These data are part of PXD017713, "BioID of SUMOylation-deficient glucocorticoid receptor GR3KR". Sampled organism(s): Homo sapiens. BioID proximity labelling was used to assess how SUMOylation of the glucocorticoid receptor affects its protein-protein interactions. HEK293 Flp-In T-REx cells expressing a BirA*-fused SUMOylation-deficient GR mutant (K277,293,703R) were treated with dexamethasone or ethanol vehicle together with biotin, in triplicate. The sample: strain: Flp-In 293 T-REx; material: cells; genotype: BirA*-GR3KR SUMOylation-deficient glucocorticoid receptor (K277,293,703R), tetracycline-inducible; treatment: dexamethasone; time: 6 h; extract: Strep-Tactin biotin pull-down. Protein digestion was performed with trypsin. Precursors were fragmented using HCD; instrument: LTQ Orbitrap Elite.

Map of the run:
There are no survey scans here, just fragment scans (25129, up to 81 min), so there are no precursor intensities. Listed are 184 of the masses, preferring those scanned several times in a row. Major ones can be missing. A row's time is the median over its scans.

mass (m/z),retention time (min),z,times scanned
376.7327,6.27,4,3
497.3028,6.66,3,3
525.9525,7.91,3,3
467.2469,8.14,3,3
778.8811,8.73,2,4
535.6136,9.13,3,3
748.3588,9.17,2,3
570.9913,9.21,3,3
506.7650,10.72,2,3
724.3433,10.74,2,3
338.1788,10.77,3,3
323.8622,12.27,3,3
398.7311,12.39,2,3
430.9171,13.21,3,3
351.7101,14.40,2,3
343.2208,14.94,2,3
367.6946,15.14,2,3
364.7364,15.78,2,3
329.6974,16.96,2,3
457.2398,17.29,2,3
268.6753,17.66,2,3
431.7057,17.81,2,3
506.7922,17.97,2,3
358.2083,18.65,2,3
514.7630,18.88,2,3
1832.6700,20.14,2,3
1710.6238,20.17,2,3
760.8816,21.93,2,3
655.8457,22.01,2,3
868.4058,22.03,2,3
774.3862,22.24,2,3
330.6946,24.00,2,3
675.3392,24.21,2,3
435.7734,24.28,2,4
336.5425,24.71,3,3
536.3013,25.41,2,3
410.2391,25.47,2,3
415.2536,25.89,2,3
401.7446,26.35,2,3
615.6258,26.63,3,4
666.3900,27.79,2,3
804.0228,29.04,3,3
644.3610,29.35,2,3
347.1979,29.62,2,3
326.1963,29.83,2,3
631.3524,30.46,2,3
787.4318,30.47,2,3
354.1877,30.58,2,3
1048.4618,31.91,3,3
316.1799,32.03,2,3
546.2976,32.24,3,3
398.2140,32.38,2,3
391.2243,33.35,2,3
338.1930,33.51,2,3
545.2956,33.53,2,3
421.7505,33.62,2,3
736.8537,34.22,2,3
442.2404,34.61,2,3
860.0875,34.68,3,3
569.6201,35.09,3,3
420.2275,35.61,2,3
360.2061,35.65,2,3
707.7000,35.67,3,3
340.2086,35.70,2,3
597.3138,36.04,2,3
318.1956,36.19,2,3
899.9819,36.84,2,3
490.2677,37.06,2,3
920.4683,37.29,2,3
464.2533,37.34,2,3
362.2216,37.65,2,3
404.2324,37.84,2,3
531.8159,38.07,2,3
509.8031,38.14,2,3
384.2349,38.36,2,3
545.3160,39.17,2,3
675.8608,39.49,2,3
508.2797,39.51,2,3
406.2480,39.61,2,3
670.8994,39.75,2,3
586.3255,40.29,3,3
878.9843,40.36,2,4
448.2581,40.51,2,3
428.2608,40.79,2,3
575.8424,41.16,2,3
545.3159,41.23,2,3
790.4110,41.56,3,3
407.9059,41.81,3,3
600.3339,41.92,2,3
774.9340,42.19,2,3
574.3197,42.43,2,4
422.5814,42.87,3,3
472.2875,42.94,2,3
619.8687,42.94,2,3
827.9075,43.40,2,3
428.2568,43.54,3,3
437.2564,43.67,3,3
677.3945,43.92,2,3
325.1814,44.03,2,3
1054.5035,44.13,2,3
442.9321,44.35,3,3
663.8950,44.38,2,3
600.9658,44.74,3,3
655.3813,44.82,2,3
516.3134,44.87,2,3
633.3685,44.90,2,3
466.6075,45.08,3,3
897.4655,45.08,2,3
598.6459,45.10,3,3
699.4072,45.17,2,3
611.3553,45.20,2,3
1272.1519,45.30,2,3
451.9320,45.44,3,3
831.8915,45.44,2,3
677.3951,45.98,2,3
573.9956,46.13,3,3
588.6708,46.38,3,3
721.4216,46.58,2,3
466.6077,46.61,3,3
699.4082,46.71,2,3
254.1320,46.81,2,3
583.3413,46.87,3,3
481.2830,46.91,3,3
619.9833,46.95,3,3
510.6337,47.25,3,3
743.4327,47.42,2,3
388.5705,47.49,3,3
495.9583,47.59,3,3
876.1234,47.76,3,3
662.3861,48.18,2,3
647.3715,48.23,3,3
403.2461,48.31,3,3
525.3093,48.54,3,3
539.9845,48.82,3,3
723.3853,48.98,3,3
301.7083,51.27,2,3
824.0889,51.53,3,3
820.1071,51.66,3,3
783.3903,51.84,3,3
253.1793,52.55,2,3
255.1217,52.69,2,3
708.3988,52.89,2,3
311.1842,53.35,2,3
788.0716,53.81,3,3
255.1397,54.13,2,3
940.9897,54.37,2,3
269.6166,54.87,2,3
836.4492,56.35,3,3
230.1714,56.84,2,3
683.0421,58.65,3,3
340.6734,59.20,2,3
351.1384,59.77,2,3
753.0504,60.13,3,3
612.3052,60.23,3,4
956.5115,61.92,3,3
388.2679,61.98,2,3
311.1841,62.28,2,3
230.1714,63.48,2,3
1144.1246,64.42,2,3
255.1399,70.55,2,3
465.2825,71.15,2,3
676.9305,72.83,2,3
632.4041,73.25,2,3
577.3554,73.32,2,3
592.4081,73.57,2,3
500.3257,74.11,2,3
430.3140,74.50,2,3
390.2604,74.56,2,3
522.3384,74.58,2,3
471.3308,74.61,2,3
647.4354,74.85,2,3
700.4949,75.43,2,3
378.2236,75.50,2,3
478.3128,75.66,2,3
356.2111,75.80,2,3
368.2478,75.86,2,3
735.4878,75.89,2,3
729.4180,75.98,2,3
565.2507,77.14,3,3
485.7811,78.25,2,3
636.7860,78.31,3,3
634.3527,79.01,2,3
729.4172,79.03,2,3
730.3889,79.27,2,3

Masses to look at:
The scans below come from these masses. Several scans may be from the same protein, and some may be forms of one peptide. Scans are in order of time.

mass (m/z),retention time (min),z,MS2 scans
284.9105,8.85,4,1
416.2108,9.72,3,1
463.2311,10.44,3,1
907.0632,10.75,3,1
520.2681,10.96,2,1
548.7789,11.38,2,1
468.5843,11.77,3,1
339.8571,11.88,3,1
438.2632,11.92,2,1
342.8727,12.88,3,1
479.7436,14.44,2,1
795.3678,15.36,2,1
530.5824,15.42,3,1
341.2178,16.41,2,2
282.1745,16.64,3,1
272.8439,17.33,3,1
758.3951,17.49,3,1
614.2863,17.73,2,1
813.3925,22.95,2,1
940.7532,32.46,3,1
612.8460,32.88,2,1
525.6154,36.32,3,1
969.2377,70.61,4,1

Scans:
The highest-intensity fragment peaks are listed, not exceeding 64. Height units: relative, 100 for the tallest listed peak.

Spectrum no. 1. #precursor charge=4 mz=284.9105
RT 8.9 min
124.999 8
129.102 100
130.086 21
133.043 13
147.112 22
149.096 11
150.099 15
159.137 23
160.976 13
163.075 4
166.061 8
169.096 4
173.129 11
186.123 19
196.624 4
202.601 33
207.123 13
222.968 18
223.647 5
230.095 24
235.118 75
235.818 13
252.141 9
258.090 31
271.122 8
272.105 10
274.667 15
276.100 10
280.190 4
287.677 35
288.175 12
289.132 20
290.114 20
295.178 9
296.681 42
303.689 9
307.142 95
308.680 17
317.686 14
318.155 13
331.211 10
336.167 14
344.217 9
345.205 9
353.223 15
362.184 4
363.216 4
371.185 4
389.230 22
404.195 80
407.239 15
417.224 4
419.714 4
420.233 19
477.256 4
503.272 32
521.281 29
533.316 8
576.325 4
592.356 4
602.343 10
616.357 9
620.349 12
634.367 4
Call: IGKPHTVPC(cam)K
Confidence: 0.99
Not ruled out: none found
Peak annotations: y1-H2O+ at 129.102, y1-NH3+ at 130.086, imm. C(cam) at 133.043, y1+ at 147.112, y3++ at 202.601, y2-H2O+ at 289.132, y2-NH3+ at 290.114, y2+ at 307.142, b6-H2O++ at 308.680, b6++ at 317.686, PHT-H2O internal at 318.155, PHT internal at 336.167, y6-H2O++ at 362.184, KPH internal at 363.216, y6++ at 371.185, y3+ at 404.195, y7++ at 419.714, GKPH internal at 420.233, b5+ at 533.316, b6-H2O+ at 616.357, b6+ at 634.367

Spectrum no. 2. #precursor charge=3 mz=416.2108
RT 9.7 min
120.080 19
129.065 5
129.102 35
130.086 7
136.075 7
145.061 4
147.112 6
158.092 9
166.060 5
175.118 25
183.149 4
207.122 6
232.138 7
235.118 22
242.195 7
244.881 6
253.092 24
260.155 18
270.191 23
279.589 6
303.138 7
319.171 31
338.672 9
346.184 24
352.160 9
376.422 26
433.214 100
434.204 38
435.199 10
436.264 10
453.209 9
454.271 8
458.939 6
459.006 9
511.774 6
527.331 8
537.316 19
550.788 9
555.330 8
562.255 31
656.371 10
Call: RLPSTEQDSGR isolated at M+1
Confidence: 0.99
Not ruled out: none found
Peak annotations: y1-NH3+ at 158.092, y1+ at 175.118, y2+ at 232.138, a2+ at 242.195, b2+ at 270.191, y3+ at 319.171, y4+ at 434.204, b4-H2O+ at 436.264, b4+ at 454.271, a5+ at 527.331, b5-H2O+ at 537.316, b5+ at 555.330, y5+ at 562.255

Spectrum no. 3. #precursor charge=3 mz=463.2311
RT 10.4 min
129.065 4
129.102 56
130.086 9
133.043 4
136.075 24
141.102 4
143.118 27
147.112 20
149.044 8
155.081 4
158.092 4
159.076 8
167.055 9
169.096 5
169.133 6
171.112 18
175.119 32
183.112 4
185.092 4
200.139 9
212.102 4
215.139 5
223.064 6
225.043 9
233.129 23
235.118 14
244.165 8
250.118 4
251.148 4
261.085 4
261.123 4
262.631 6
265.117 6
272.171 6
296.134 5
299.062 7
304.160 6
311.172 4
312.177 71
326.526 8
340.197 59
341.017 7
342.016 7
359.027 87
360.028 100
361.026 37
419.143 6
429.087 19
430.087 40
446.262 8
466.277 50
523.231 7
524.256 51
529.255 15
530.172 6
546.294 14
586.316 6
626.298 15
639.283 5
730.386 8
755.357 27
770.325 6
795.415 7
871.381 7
Call: KKPYTMDPDHR
Confidence: 0.99
Not ruled out: none found
Peak annotations: b2++ at 129.102, imm. Y at 136.075, y1-NH3+ at 158.092, y1+ at 175.119, y4++ at 262.631, y2+ at 312.177, y4+ at 524.256, y5+ at 639.283, y6+ at 770.325

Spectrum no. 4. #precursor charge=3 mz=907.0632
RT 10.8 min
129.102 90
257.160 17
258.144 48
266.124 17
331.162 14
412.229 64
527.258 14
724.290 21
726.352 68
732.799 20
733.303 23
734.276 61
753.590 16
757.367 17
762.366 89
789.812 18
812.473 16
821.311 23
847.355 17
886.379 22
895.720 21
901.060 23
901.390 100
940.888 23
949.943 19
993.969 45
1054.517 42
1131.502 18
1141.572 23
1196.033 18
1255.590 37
Call: KSDGAC(cam)DSPSSDKENSSQIAQDHQK
Confidence: 0.90
Not ruled out: none found
Peak annotations: y1-H2O+ at 129.102, y2-H2O+ at 257.160, y2-NH3+ at 258.144, HQ internal at 266.124, b3+ at 331.162, y3+ at 412.229, y4+ at 527.258, b14-NH3++ at 724.290, y6+ at 726.352, b14++ at 732.799, b14++ isotope at 733.303, b7+ at 734.276, b15++ at 789.812, b8+ at 821.311, precursor-H2O+++ at 901.060, precursor-NH3+++ at 901.390, b18++ at 940.888, y17++ at 949.943, y9+ at 1054.517, y10+ at 1141.572, y11+ at 1255.590

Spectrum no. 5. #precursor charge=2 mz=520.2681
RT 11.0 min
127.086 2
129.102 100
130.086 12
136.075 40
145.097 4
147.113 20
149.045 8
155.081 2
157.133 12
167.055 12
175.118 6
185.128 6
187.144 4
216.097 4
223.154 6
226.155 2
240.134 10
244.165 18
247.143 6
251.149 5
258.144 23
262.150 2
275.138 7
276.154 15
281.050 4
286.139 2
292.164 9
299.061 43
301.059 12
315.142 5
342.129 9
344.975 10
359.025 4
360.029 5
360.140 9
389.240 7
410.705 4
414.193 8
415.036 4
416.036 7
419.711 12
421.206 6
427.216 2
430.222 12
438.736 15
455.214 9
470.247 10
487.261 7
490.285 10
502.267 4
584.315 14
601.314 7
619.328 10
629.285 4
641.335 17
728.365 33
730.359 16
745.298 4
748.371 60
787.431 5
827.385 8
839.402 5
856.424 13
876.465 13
Call: YKEETIEK
Confidence: 0.99
Not ruled out: none found
Peak annotations: y1-H2O+ at 129.102, y1-NH3+ at 130.086, imm. Y at 136.075, y1+ at 147.113, y2-H2O+ at 258.144, b2-NH3+ at 275.138, y2+ at 276.154, b2+ at 292.164, EET-H2O internal at 342.129, EET internal at 360.140, y3+ at 389.240, b3+ at 421.206, y7-NH3++ at 430.222, y7++ at 438.736, y4+ at 490.285, y5-H2O+ at 601.314, y5+ at 619.328, y6-H2O+ at 730.359, y6+ at 748.371, y7+ at 876.465
Likely co-fragmented peptide: ALQSGPPQSR, 2+, precursor 520.78. Ions: y1+ at 175.118, b2+ at 185.128, y2+ at 262.150, y4+ at 487.261, y5+ at 584.315, y6+ at 641.335, y7+ at 728.365, y8+ at 856.424

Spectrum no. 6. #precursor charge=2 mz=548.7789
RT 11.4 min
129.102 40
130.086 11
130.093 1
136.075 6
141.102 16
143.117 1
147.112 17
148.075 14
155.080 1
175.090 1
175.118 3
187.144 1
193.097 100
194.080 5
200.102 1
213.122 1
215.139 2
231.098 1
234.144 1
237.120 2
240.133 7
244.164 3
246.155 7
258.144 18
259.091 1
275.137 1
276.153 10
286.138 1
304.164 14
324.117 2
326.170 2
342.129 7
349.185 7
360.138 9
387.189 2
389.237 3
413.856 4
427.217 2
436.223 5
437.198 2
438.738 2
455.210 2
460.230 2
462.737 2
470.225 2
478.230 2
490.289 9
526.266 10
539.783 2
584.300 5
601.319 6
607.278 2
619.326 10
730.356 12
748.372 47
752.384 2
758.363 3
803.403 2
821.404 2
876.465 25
Against scan 5, this peptide measures about 57.02 Da heavier. Recurring here: that scan's y1+, y2+, y3+, y4+, y5+, y6+, y7+ and y7++. Moved by the same mass: that scan's b2+ to 349.185, b3+ to 478.230.
Call: (cam)-YKEETIEK
Confidence: 0.85
Not ruled out: none found
Peak annotations: y1-H2O+ at 129.102, y1-NH3+ at 130.086, imm. Y at 136.075, y1+ at 147.112, TI-CO internal at 187.144, a1+ at 193.097, TI internal at 215.139, ET internal at 231.098, y2-H2O+ at 258.144, EE internal at 259.091, y2+ at 276.153, EET-H2O internal at 342.129, b2+ at 349.185, EET internal at 360.138, KEE internal at 387.189, y3+ at 389.237, y7++ at 438.738, b3+ at 478.230, y4+ at 490.289, precursor-H2O++ at 539.783, y5-H2O+ at 601.319, b4+ at 607.278, y5+ at 619.326, y6-H2O+ at 730.356, y6+ at 748.372, b6-H2O+ at 803.403, b6+ at 821.404, y7+ at 876.465

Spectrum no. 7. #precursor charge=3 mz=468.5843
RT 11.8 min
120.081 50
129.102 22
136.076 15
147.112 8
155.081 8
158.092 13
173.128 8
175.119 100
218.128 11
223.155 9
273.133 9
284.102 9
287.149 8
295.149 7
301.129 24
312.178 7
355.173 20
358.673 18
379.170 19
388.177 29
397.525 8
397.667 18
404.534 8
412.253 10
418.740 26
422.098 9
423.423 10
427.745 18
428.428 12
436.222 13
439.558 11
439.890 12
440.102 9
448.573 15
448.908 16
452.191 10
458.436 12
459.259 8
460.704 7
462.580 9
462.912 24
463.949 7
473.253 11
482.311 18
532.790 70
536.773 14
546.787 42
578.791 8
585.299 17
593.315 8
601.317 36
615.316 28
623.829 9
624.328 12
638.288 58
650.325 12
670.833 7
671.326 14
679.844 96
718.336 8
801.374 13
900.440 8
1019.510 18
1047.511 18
Call: KFKHFQEFHR
Confidence: 0.65
Not ruled out: none found
Peak annotations: imm. F at 120.081, y1-NH3+ at 158.092, y1+ at 175.119, y2-NH3+ at 295.149, y2+ at 312.178, y5++ at 358.673, precursor-H2O+++ at 462.580, precursor-NH3+++ at 462.912, b7++ at 473.253, b8++ at 546.787, b9++ at 615.316

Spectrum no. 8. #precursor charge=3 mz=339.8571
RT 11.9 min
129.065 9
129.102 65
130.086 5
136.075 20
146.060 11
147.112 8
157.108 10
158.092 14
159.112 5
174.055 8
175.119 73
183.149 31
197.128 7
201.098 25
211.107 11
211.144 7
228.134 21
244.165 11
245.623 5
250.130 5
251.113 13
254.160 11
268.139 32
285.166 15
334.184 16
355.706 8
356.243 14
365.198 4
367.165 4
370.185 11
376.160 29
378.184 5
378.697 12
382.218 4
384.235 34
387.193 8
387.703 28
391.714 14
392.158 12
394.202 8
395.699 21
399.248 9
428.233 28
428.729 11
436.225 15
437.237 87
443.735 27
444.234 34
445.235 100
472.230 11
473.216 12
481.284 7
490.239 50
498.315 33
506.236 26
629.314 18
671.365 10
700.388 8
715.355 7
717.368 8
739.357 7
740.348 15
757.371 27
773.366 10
Call: KKHENHPK
Confidence: 0.50
Not ruled out: none found
Peak annotations: b2++ at 129.102, y1-NH3+ at 130.086, y1+ at 147.112, y2+ at 244.165, precursor-NH3+++ at 334.184, b6-H2O++ at 378.697, b6++ at 387.703, b7++ at 436.225, y7++ at 445.235, b6-NH3+ at 757.371

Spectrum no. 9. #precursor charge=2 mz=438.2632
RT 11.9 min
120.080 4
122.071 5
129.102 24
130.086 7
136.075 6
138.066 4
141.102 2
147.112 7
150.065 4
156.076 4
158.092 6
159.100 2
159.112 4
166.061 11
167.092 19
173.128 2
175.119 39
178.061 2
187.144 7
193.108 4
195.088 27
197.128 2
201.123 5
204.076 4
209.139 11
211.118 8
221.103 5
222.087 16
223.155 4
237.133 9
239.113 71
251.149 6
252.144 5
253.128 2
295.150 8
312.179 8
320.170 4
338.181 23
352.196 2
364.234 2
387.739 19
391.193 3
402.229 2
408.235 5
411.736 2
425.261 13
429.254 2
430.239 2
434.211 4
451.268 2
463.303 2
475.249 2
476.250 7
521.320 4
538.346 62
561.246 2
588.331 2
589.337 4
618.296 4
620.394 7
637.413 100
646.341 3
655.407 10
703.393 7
Call: THVLLHR
Confidence: 0.99
Not ruled out: none found
Peak annotations: y1-NH3+ at 158.092, y1+ at 175.119, HV-CO internal at 209.139, a2+ at 211.118, b2-H2O+ at 221.103, LH-CO internal at 223.155, HV internal at 237.133, b2+ at 239.113, LH internal at 251.149, y2-NH3+ at 295.150, y2+ at 312.179, b3-H2O+ at 320.170, b3+ at 338.181, LLH internal at 364.234, y6++ at 387.739, y3-NH3+ at 408.235, y3+ at 425.261, precursor-H2O++ at 429.254, b4+ at 451.268, HVLL internal at 463.303, y4-NH3+ at 521.320, y4+ at 538.346, y5+ at 637.413

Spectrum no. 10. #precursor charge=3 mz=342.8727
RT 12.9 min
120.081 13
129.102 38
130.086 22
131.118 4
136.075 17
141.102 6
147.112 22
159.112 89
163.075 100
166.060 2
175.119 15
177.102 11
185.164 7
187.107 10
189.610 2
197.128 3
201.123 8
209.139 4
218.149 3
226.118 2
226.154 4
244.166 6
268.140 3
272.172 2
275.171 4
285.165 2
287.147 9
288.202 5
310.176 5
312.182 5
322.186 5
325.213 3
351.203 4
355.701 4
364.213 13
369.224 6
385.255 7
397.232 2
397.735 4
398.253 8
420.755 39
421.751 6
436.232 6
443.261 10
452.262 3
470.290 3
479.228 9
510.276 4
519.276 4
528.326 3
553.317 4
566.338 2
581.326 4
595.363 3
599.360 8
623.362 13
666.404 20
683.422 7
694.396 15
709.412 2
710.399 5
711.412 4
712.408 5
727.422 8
Call: SVLQRPAGAK
Confidence: 0.99
Not ruled out: none found
Peak annotations: y1-H2O+ at 129.102, y1-NH3+ at 130.086, y1+ at 147.112, a2+ at 159.112, b2+ at 187.107, y2-NH3+ at 201.123, y2+ at 218.149, PAG internal at 226.118, y3+ at 275.171, y7-NH3++ at 355.701, y7++ at 364.213, LQR internal at 398.253, y8++ at 420.755, y5+ at 443.261, y9++ at 470.290, b5-H2O+ at 566.338, y6+ at 599.360, y7-NH3+ at 710.399, y7+ at 727.422

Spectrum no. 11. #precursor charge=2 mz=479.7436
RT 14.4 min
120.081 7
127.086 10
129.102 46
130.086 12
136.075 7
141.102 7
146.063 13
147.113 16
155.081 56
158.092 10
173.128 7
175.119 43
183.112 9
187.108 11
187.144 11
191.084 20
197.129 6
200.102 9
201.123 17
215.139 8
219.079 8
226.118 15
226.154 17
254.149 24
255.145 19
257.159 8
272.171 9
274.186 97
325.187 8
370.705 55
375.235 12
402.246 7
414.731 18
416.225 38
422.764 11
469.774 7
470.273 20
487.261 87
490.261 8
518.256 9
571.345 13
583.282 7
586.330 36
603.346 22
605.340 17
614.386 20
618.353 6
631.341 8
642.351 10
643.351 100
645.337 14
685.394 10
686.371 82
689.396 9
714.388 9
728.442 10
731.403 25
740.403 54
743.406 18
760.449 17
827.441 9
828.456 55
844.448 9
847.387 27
Call: MSPGVAGSPR
Confidence: 0.99
Not ruled out: none found
Peak annotations: y1-NH3+ at 158.092, y1+ at 175.119, a2+ at 191.084, b2+ at 219.079, PGV internal at 254.149, y2-NH3+ at 255.145, y2+ at 272.171, PGVA internal at 325.187, y8++ at 370.705, y4+ at 416.225, y5+ at 487.261, y6+ at 586.330, y7+ at 643.351, y8+ at 740.403, y9+ at 827.441
Likely co-fragmented peptide: KPQLDVTR, 2+, precursor 478.78. Ions: b2+ at 226.154, y3+ at 375.235, y4+ at 490.261, y5+ at 603.346, y6+ at 731.403, y7+ at 828.456

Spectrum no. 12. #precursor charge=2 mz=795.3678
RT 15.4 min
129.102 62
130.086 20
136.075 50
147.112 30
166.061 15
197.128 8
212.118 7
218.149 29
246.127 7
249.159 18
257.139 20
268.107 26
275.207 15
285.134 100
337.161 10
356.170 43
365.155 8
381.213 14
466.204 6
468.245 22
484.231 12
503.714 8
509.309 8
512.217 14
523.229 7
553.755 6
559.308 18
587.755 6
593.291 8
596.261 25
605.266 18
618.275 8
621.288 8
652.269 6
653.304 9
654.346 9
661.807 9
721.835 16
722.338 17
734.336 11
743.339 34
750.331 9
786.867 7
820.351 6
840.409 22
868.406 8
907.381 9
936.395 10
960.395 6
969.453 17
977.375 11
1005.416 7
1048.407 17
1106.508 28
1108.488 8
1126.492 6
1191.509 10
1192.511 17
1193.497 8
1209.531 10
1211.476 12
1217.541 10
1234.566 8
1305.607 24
Call: FHAQHEGESVSYAK
Confidence: 0.99
Not ruled out: none found
Peak annotations: y1-H2O+ at 129.102, y1-NH3+ at 130.086, imm. Y at 136.075, y1+ at 147.112, y2+ at 218.149, a2+ at 257.139, b2+ at 285.134, HAQ internal at 337.161, b3+ at 356.170, y3+ at 381.213, AQHE internal at 466.204, y4+ at 468.245, b4+ at 484.231, b9++ at 512.217, y10++ at 553.755, a5+ at 593.291, b11-H2O++ at 596.261, b11++ at 605.266, b5+ at 621.288, y12++ at 653.304, y6+ at 654.346, y13++ at 721.835, a6+ at 722.338, b6+ at 750.331, y8+ at 840.409, b8+ at 936.395, y9+ at 969.453, b9-H2O+ at 1005.416, y10+ at 1106.508, b11-H2O+ at 1191.509, b11-NH3+ at 1192.511, b11+ at 1209.531, y11-NH3+ at 1217.541, y11+ at 1234.566, y12+ at 1305.607

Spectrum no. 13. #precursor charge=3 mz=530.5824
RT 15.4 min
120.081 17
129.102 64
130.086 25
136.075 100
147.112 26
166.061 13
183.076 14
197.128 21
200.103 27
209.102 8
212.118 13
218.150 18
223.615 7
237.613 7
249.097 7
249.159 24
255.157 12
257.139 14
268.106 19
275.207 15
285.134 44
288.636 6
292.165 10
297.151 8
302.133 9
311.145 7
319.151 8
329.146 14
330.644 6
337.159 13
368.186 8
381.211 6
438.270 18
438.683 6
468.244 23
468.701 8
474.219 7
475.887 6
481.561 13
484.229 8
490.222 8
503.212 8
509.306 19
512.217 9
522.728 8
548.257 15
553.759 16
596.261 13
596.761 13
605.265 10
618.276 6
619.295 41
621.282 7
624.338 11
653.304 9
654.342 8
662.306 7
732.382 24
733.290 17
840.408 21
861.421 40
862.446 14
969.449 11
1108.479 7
The same neutral mass as scan 12, at another charge and at about the same time. Recurring here: scan 12's y2+, y3+, y4+, y6+, y8+, y9+, y10++ and y12++.
Call: FHAQHEGESVSYAK
Confidence: 0.99
Not ruled out: none found
Peak annotations: imm. F at 120.081, y1-H2O+ at 129.102, y1-NH3+ at 130.086, imm. Y at 136.075, y1+ at 147.112, HA internal at 209.102, y2+ at 218.150, a2+ at 257.139, b2+ at 285.134, b5++ at 311.145, HAQ internal at 337.159, y3+ at 381.211, y4+ at 468.244, b8++ at 468.701, HAQH internal at 474.219, y13+++ at 481.561, b4+ at 484.229, b9-H2O++ at 503.212, b9++ at 512.217, y10++ at 553.759, b11-H2O++ at 596.261, b11-H2O++ isotope at 596.761, b11++ at 605.265, b5+ at 621.282, y12++ at 653.304, y6+ at 654.342, y8+ at 840.408, y9+ at 969.449
Likely co-fragmented peptide: AQEIAMQNR, 2+, precursor 530.76. Ions: b2+ at 200.103, b3+ at 329.146, y4+ at 548.257, y5+ at 619.295, y6+ at 732.382, y7+ at 861.421

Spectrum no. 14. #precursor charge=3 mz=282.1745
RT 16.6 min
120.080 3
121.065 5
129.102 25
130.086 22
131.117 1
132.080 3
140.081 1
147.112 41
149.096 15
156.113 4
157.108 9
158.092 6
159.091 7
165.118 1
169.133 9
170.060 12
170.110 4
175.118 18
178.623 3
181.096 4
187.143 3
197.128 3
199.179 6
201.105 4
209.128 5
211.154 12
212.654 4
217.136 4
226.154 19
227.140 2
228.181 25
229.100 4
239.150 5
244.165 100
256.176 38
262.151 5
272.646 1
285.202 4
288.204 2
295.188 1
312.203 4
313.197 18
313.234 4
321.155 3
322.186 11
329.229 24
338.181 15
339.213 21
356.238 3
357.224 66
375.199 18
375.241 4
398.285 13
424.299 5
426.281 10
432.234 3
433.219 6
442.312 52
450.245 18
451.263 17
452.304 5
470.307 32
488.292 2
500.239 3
Call: RVTIMPK
Confidence: 0.99
Not ruled out: none found
Peak annotations: b2-NH3++ at 120.080, y1-H2O+ at 129.102, y1-NH3+ at 130.086, y1+ at 147.112, b3-H2O++ at 170.110, MP-CO internal at 201.105, y2-H2O+ at 226.154, y2-NH3+ at 227.140, a2+ at 228.181, MP internal at 229.100, b2-NH3+ at 239.150, y2+ at 244.165, b2+ at 256.176, a3+ at 329.229, b3-H2O+ at 339.213, b3+ at 357.224, a4+ at 442.312, b4+ at 470.307, y4+ at 488.292

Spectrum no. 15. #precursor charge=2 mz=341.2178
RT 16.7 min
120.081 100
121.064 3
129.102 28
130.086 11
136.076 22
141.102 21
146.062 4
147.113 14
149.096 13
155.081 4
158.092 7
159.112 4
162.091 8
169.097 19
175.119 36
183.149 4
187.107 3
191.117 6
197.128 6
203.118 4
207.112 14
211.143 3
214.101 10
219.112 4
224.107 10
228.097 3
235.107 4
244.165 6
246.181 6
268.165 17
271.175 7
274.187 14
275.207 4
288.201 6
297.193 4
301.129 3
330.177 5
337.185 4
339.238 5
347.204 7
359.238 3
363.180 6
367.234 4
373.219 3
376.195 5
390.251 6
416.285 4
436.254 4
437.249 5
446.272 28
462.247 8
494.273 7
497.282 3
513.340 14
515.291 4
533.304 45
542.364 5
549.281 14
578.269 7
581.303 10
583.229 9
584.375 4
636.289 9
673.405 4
Call: PAPAVVK
Confidence: 0.99
Not ruled out: none found
Peak annotations: y1-H2O+ at 129.102, y1-NH3+ at 130.086, a2+ at 141.102, y1+ at 147.113, b2+ at 169.097, y2+ at 246.181, b4+ at 337.185, y4+ at 416.285, b5+ at 436.254, y5+ at 513.340, y6+ at 584.375

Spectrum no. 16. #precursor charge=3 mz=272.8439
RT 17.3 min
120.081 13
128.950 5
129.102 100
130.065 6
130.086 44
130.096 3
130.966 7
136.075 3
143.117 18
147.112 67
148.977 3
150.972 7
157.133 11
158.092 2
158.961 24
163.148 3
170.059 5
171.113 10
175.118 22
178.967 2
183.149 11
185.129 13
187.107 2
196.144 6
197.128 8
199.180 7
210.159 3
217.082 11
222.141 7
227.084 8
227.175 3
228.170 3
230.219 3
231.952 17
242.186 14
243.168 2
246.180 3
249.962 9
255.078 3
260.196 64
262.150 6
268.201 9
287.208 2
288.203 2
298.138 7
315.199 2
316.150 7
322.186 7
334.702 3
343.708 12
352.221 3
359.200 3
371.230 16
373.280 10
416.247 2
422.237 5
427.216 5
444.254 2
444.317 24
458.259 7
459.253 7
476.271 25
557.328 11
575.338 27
Call: LKVSELK
Confidence: 0.90
Not ruled out: none found
Peak annotations: y1-H2O+ at 129.102, y1-NH3+ at 130.086, y1+ at 147.112, b2+ at 242.186, y2-NH3+ at 243.168, y2+ at 260.196, VSE-H2O internal at 298.138, KVS internal at 315.199, VSE internal at 316.150, y6-NH3++ at 343.708, y6++ at 352.221, y3-H2O+ at 371.230, y4-H2O+ at 458.259, y4+ at 476.271, b5+ at 557.328, y5+ at 575.338

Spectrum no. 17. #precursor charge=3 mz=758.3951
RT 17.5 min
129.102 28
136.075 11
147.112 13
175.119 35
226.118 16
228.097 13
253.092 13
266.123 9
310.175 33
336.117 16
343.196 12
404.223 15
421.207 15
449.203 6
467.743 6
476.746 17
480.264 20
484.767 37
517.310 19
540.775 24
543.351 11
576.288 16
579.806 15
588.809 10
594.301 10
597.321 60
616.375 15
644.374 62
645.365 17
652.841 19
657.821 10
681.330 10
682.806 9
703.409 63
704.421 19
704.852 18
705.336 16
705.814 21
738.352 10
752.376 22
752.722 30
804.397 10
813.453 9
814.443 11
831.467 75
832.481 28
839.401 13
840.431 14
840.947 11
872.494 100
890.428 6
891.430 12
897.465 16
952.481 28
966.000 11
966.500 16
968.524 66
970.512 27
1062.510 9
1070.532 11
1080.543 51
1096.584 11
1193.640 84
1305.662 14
Call: KVDHNSASLQPQHQSVITQR
Confidence: 0.99
Not ruled out: none found
Peak annotations: y1+ at 175.119, QP internal at 226.118, DH internal at 253.092, QH internal at 266.123, b3+ at 343.196, y3+ at 404.223, b9-H2O++ at 467.743, b9++ at 476.746, y8++ at 484.767, y4+ at 517.310, b10++ at 540.775, b5-H2O+ at 576.288, y10-NH3++ at 588.809, b5+ at 594.301, y10++ at 597.321, y5+ at 616.375, y11-NH3++ at 652.841, b6+ at 681.330, y6+ at 703.409, b7+ at 752.376, precursor-NH3+++ at 752.722, y7-H2O+ at 813.453, y7-NH3+ at 814.443, y7+ at 831.467, b8+ at 839.401, y16++ at 897.465, b9+ at 952.481, y17++ at 966.000, y17++ isotope at 966.500, y8+ at 968.524, b10+ at 1080.543, y9+ at 1096.584, y10+ at 1193.640, b12+ at 1305.662

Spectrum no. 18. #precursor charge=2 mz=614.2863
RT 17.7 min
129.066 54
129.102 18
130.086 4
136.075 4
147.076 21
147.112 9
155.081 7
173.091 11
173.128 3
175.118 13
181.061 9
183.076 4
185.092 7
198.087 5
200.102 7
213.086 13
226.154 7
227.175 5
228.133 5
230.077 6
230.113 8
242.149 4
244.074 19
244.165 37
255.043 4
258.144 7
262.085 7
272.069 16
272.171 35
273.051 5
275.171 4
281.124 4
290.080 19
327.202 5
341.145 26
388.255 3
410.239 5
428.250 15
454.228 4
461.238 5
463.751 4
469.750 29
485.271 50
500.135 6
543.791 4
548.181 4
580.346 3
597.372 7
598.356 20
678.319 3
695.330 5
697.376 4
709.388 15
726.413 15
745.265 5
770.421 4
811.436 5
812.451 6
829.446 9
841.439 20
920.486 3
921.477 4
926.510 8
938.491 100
Call: EC(cam)PDQLGPSPK
Confidence: 0.99
Not ruled out: none found
Peak annotations: y1-H2O+ at 129.102, y1-NH3+ at 130.086, y1+ at 147.112, GP internal at 155.081, PS internal at 185.092, PD internal at 213.086, y2-H2O+ at 226.154, QL internal at 242.149, y2+ at 244.165, a2+ at 262.085, b2-H2O+ at 272.069, b2+ at 290.080, PDQ internal at 341.145, y4-H2O+ at 410.239, y4+ at 428.250, PDQL internal at 454.228, y9-NH3++ at 461.238, y9++ at 469.750, y5+ at 485.271, y6-H2O+ at 580.346, y6+ at 598.356, y7-NH3+ at 709.388, y7+ at 726.413, y8+ at 841.439, y9-H2O+ at 920.486, y9+ at 938.491

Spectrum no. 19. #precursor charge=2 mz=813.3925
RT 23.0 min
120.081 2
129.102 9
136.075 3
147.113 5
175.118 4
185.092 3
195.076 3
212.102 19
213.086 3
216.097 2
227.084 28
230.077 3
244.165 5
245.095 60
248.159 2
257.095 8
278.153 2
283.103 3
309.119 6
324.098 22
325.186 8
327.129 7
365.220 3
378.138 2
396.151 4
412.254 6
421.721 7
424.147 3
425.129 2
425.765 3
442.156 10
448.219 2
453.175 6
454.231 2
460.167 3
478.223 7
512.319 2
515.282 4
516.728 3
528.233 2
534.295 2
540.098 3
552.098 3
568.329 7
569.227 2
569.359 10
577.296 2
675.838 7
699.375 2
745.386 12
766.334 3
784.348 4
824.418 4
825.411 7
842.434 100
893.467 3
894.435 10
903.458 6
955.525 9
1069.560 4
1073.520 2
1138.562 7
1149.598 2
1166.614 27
Call: ETNDPNLPPAVSSER
Confidence: 0.99
Not ruled out: none found
Peak annotations: y1+ at 175.118, PN internal at 212.102, b2-H2O+ at 213.086, TN internal at 216.097, ND internal at 230.077, PNL internal at 325.186, b3-H2O+ at 327.129, PPAV internal at 365.220, y8++ at 421.721, b4-H2O+ at 442.156, b4+ at 460.167, y4+ at 478.223, y5+ at 577.296, y7+ at 745.386, b7-H2O+ at 766.334, b7+ at 784.348, y8-H2O+ at 824.418, y8-NH3+ at 825.411, y8+ at 842.434, y9+ at 955.525, y10+ at 1069.560, y11-NH3+ at 1149.598, y11+ at 1166.614

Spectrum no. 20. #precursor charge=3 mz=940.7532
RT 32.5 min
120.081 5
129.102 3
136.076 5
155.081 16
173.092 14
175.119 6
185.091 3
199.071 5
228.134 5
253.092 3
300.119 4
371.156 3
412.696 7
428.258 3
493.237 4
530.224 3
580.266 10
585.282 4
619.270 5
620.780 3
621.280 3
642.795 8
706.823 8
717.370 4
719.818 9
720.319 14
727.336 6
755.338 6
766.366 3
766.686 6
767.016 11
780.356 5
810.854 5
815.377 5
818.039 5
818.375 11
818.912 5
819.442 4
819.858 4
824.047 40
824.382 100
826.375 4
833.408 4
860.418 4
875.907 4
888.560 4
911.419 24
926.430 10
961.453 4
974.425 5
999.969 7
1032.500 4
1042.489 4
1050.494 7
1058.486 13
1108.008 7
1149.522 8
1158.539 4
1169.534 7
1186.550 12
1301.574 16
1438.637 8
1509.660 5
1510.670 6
Call: DSRPRPC(cam)N(deam)GEGAGGAYERAPGSQTDGR isolated at M+1
Confidence: 0.50
Not ruled out: KLESGGGGEGGEGTEEEDGAEREAALER isolated at M+1, 0.10; DSRPRPC(cam)NGEGAGGAYERAPGSQ(deam)TDGR isolated at M+1, 0.10
Peak annotations for the first candidate: imm. Y at 136.076, y1+ at 175.119, y7+ at 720.319

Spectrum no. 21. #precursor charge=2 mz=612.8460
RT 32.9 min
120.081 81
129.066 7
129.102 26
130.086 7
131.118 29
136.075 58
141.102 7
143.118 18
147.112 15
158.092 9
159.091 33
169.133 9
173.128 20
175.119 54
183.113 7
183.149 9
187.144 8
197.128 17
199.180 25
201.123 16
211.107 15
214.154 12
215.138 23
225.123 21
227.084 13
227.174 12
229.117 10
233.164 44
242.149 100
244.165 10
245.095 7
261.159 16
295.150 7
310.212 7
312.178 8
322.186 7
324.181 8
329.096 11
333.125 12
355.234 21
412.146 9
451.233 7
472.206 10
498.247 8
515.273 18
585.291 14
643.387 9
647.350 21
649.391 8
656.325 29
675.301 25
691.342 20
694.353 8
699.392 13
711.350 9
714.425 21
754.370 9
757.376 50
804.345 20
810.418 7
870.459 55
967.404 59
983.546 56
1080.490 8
Call: LQILTALC(cam)HR
Confidence: 0.99
Not ruled out: none found
Peak annotations: y1-NH3+ at 158.092, y1+ at 175.119, a2+ at 214.154, b2-NH3+ at 225.123, b2+ at 242.149, y2-NH3+ at 295.150, y2+ at 312.178, b3+ at 355.234, y3+ at 472.206, y4+ at 585.291, y5+ at 656.325, y6+ at 757.376, y7+ at 870.459, y8+ at 983.546

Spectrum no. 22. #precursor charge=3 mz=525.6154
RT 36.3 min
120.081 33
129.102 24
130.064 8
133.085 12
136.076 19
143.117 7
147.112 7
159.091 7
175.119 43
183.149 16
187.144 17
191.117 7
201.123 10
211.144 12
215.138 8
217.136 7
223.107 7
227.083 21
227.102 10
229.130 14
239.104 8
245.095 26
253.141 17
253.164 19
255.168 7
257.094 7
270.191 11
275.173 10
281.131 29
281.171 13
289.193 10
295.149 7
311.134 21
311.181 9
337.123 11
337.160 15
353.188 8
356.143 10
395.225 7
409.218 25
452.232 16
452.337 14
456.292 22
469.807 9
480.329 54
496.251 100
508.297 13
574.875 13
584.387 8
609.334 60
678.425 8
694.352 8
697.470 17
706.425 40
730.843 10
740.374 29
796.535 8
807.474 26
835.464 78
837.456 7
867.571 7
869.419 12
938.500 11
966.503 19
Call: IRPLPEEMLSYAR
Confidence: 0.99
Not ruled out: none found
Peak annotations: imm. Y at 136.076, y1+ at 175.119, PL-CO internal at 183.149, LS internal at 201.123, PL internal at 211.144, PE internal at 227.102, y2-NH3+ at 229.130, b2-NH3+ at 253.164, b2+ at 270.191, b5++ at 289.193, PEE internal at 356.143, y3+ at 409.218, a4+ at 452.337, b4+ at 480.329, y4+ at 496.251, y5+ at 609.334, a6+ at 678.425, b6+ at 706.425, y6+ at 740.374, a7+ at 807.474, b7+ at 835.464, y7+ at 869.419, b8+ at 966.503

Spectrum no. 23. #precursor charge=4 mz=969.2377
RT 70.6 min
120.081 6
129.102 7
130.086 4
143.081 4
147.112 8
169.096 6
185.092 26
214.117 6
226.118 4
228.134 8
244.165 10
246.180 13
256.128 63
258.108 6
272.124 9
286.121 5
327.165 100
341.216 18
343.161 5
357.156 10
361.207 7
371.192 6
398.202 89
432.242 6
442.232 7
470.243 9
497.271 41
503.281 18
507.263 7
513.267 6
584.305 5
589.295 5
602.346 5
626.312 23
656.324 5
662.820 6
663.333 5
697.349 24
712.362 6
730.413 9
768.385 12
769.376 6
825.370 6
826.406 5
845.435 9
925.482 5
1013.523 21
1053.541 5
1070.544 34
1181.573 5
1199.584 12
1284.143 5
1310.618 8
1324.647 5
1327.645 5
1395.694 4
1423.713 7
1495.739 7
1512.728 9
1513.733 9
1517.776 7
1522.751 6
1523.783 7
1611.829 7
Call: no reliable match

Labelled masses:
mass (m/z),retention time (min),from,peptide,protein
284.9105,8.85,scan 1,IGKPHTVPC(cam)K,RPS2
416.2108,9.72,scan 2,RLPSTEQDSGR isolated at M+1,HIVEP1
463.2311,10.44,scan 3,KKPYTMDPDHR,AP3B1
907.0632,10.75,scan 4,KSDGAC(cam)DSPSSDKENSSQIAQDHQK,BAZ1B
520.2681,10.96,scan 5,YKEETIEK,RPL26
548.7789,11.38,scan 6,(cam)-YKEETIEK,RPL26
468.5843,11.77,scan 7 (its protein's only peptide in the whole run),KFKHFQEFHR (uncertain),"PLD1, if the peptide is right (rests on one peptide)"
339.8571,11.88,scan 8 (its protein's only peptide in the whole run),KKHENHPK (only a guess),"NUCB2, if the peptide is right (rests on one peptide)"
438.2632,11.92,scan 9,THVLLHR,AP3B1
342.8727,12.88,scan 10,SVLQRPAGAK,DVL2
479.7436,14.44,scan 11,MSPGVAGSPR,NCOA2
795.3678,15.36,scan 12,FHAQHEGESVSYAK,NCOA2
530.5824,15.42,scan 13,FHAQHEGESVSYAK,NCOA2
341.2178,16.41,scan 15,PAPAVVK,RPL7A
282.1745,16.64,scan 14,RVTIMPK,H3C1 (or a close relative)
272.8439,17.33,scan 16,LKVSELK,HNRNPU (or a close relative)
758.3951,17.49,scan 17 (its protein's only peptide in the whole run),KVDHNSASLQPQHQSVITQR,ZNF608 (rests on one peptide)
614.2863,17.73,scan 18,EC(cam)PDQLGPSPK,NCOA2
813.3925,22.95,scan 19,ETNDPNLPPAVSSER,NCOA2
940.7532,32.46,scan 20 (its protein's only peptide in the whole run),DSRPRPC(cam)N(deam)GEGAGGAYERAPGSQTDGR isolated at M+1 (only a guess),"PLCH2, if the peptide is right (rests on one peptide)"
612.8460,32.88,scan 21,LQILTALC(cam)HR,BAZ1B
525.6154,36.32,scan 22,IRPLPEEMLSYAR,EXOSC10
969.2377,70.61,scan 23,unassigned,-

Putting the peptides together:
- Scans 3 and 9: 2 peptides of AP-3 complex subunit beta-1 (AP3B1, O00203). These scans cover residues 288-298 and 870-876 of its 1094 residues.
- Scans 4 and 21: 2 peptides of Tyrosine-protein kinase BAZ1B (BAZ1B, Q9UIG0). These scans cover residues 151-175 and 746-755 of its 1483 residues.
- Scans 11, 12, 13, 18 and 19: 4 peptides of Nuclear receptor coactivator 2 (NCOA2, Q15596). These scans cover residues 21-31, 307-320, 492-501 and 611-625 of its 1464 residues.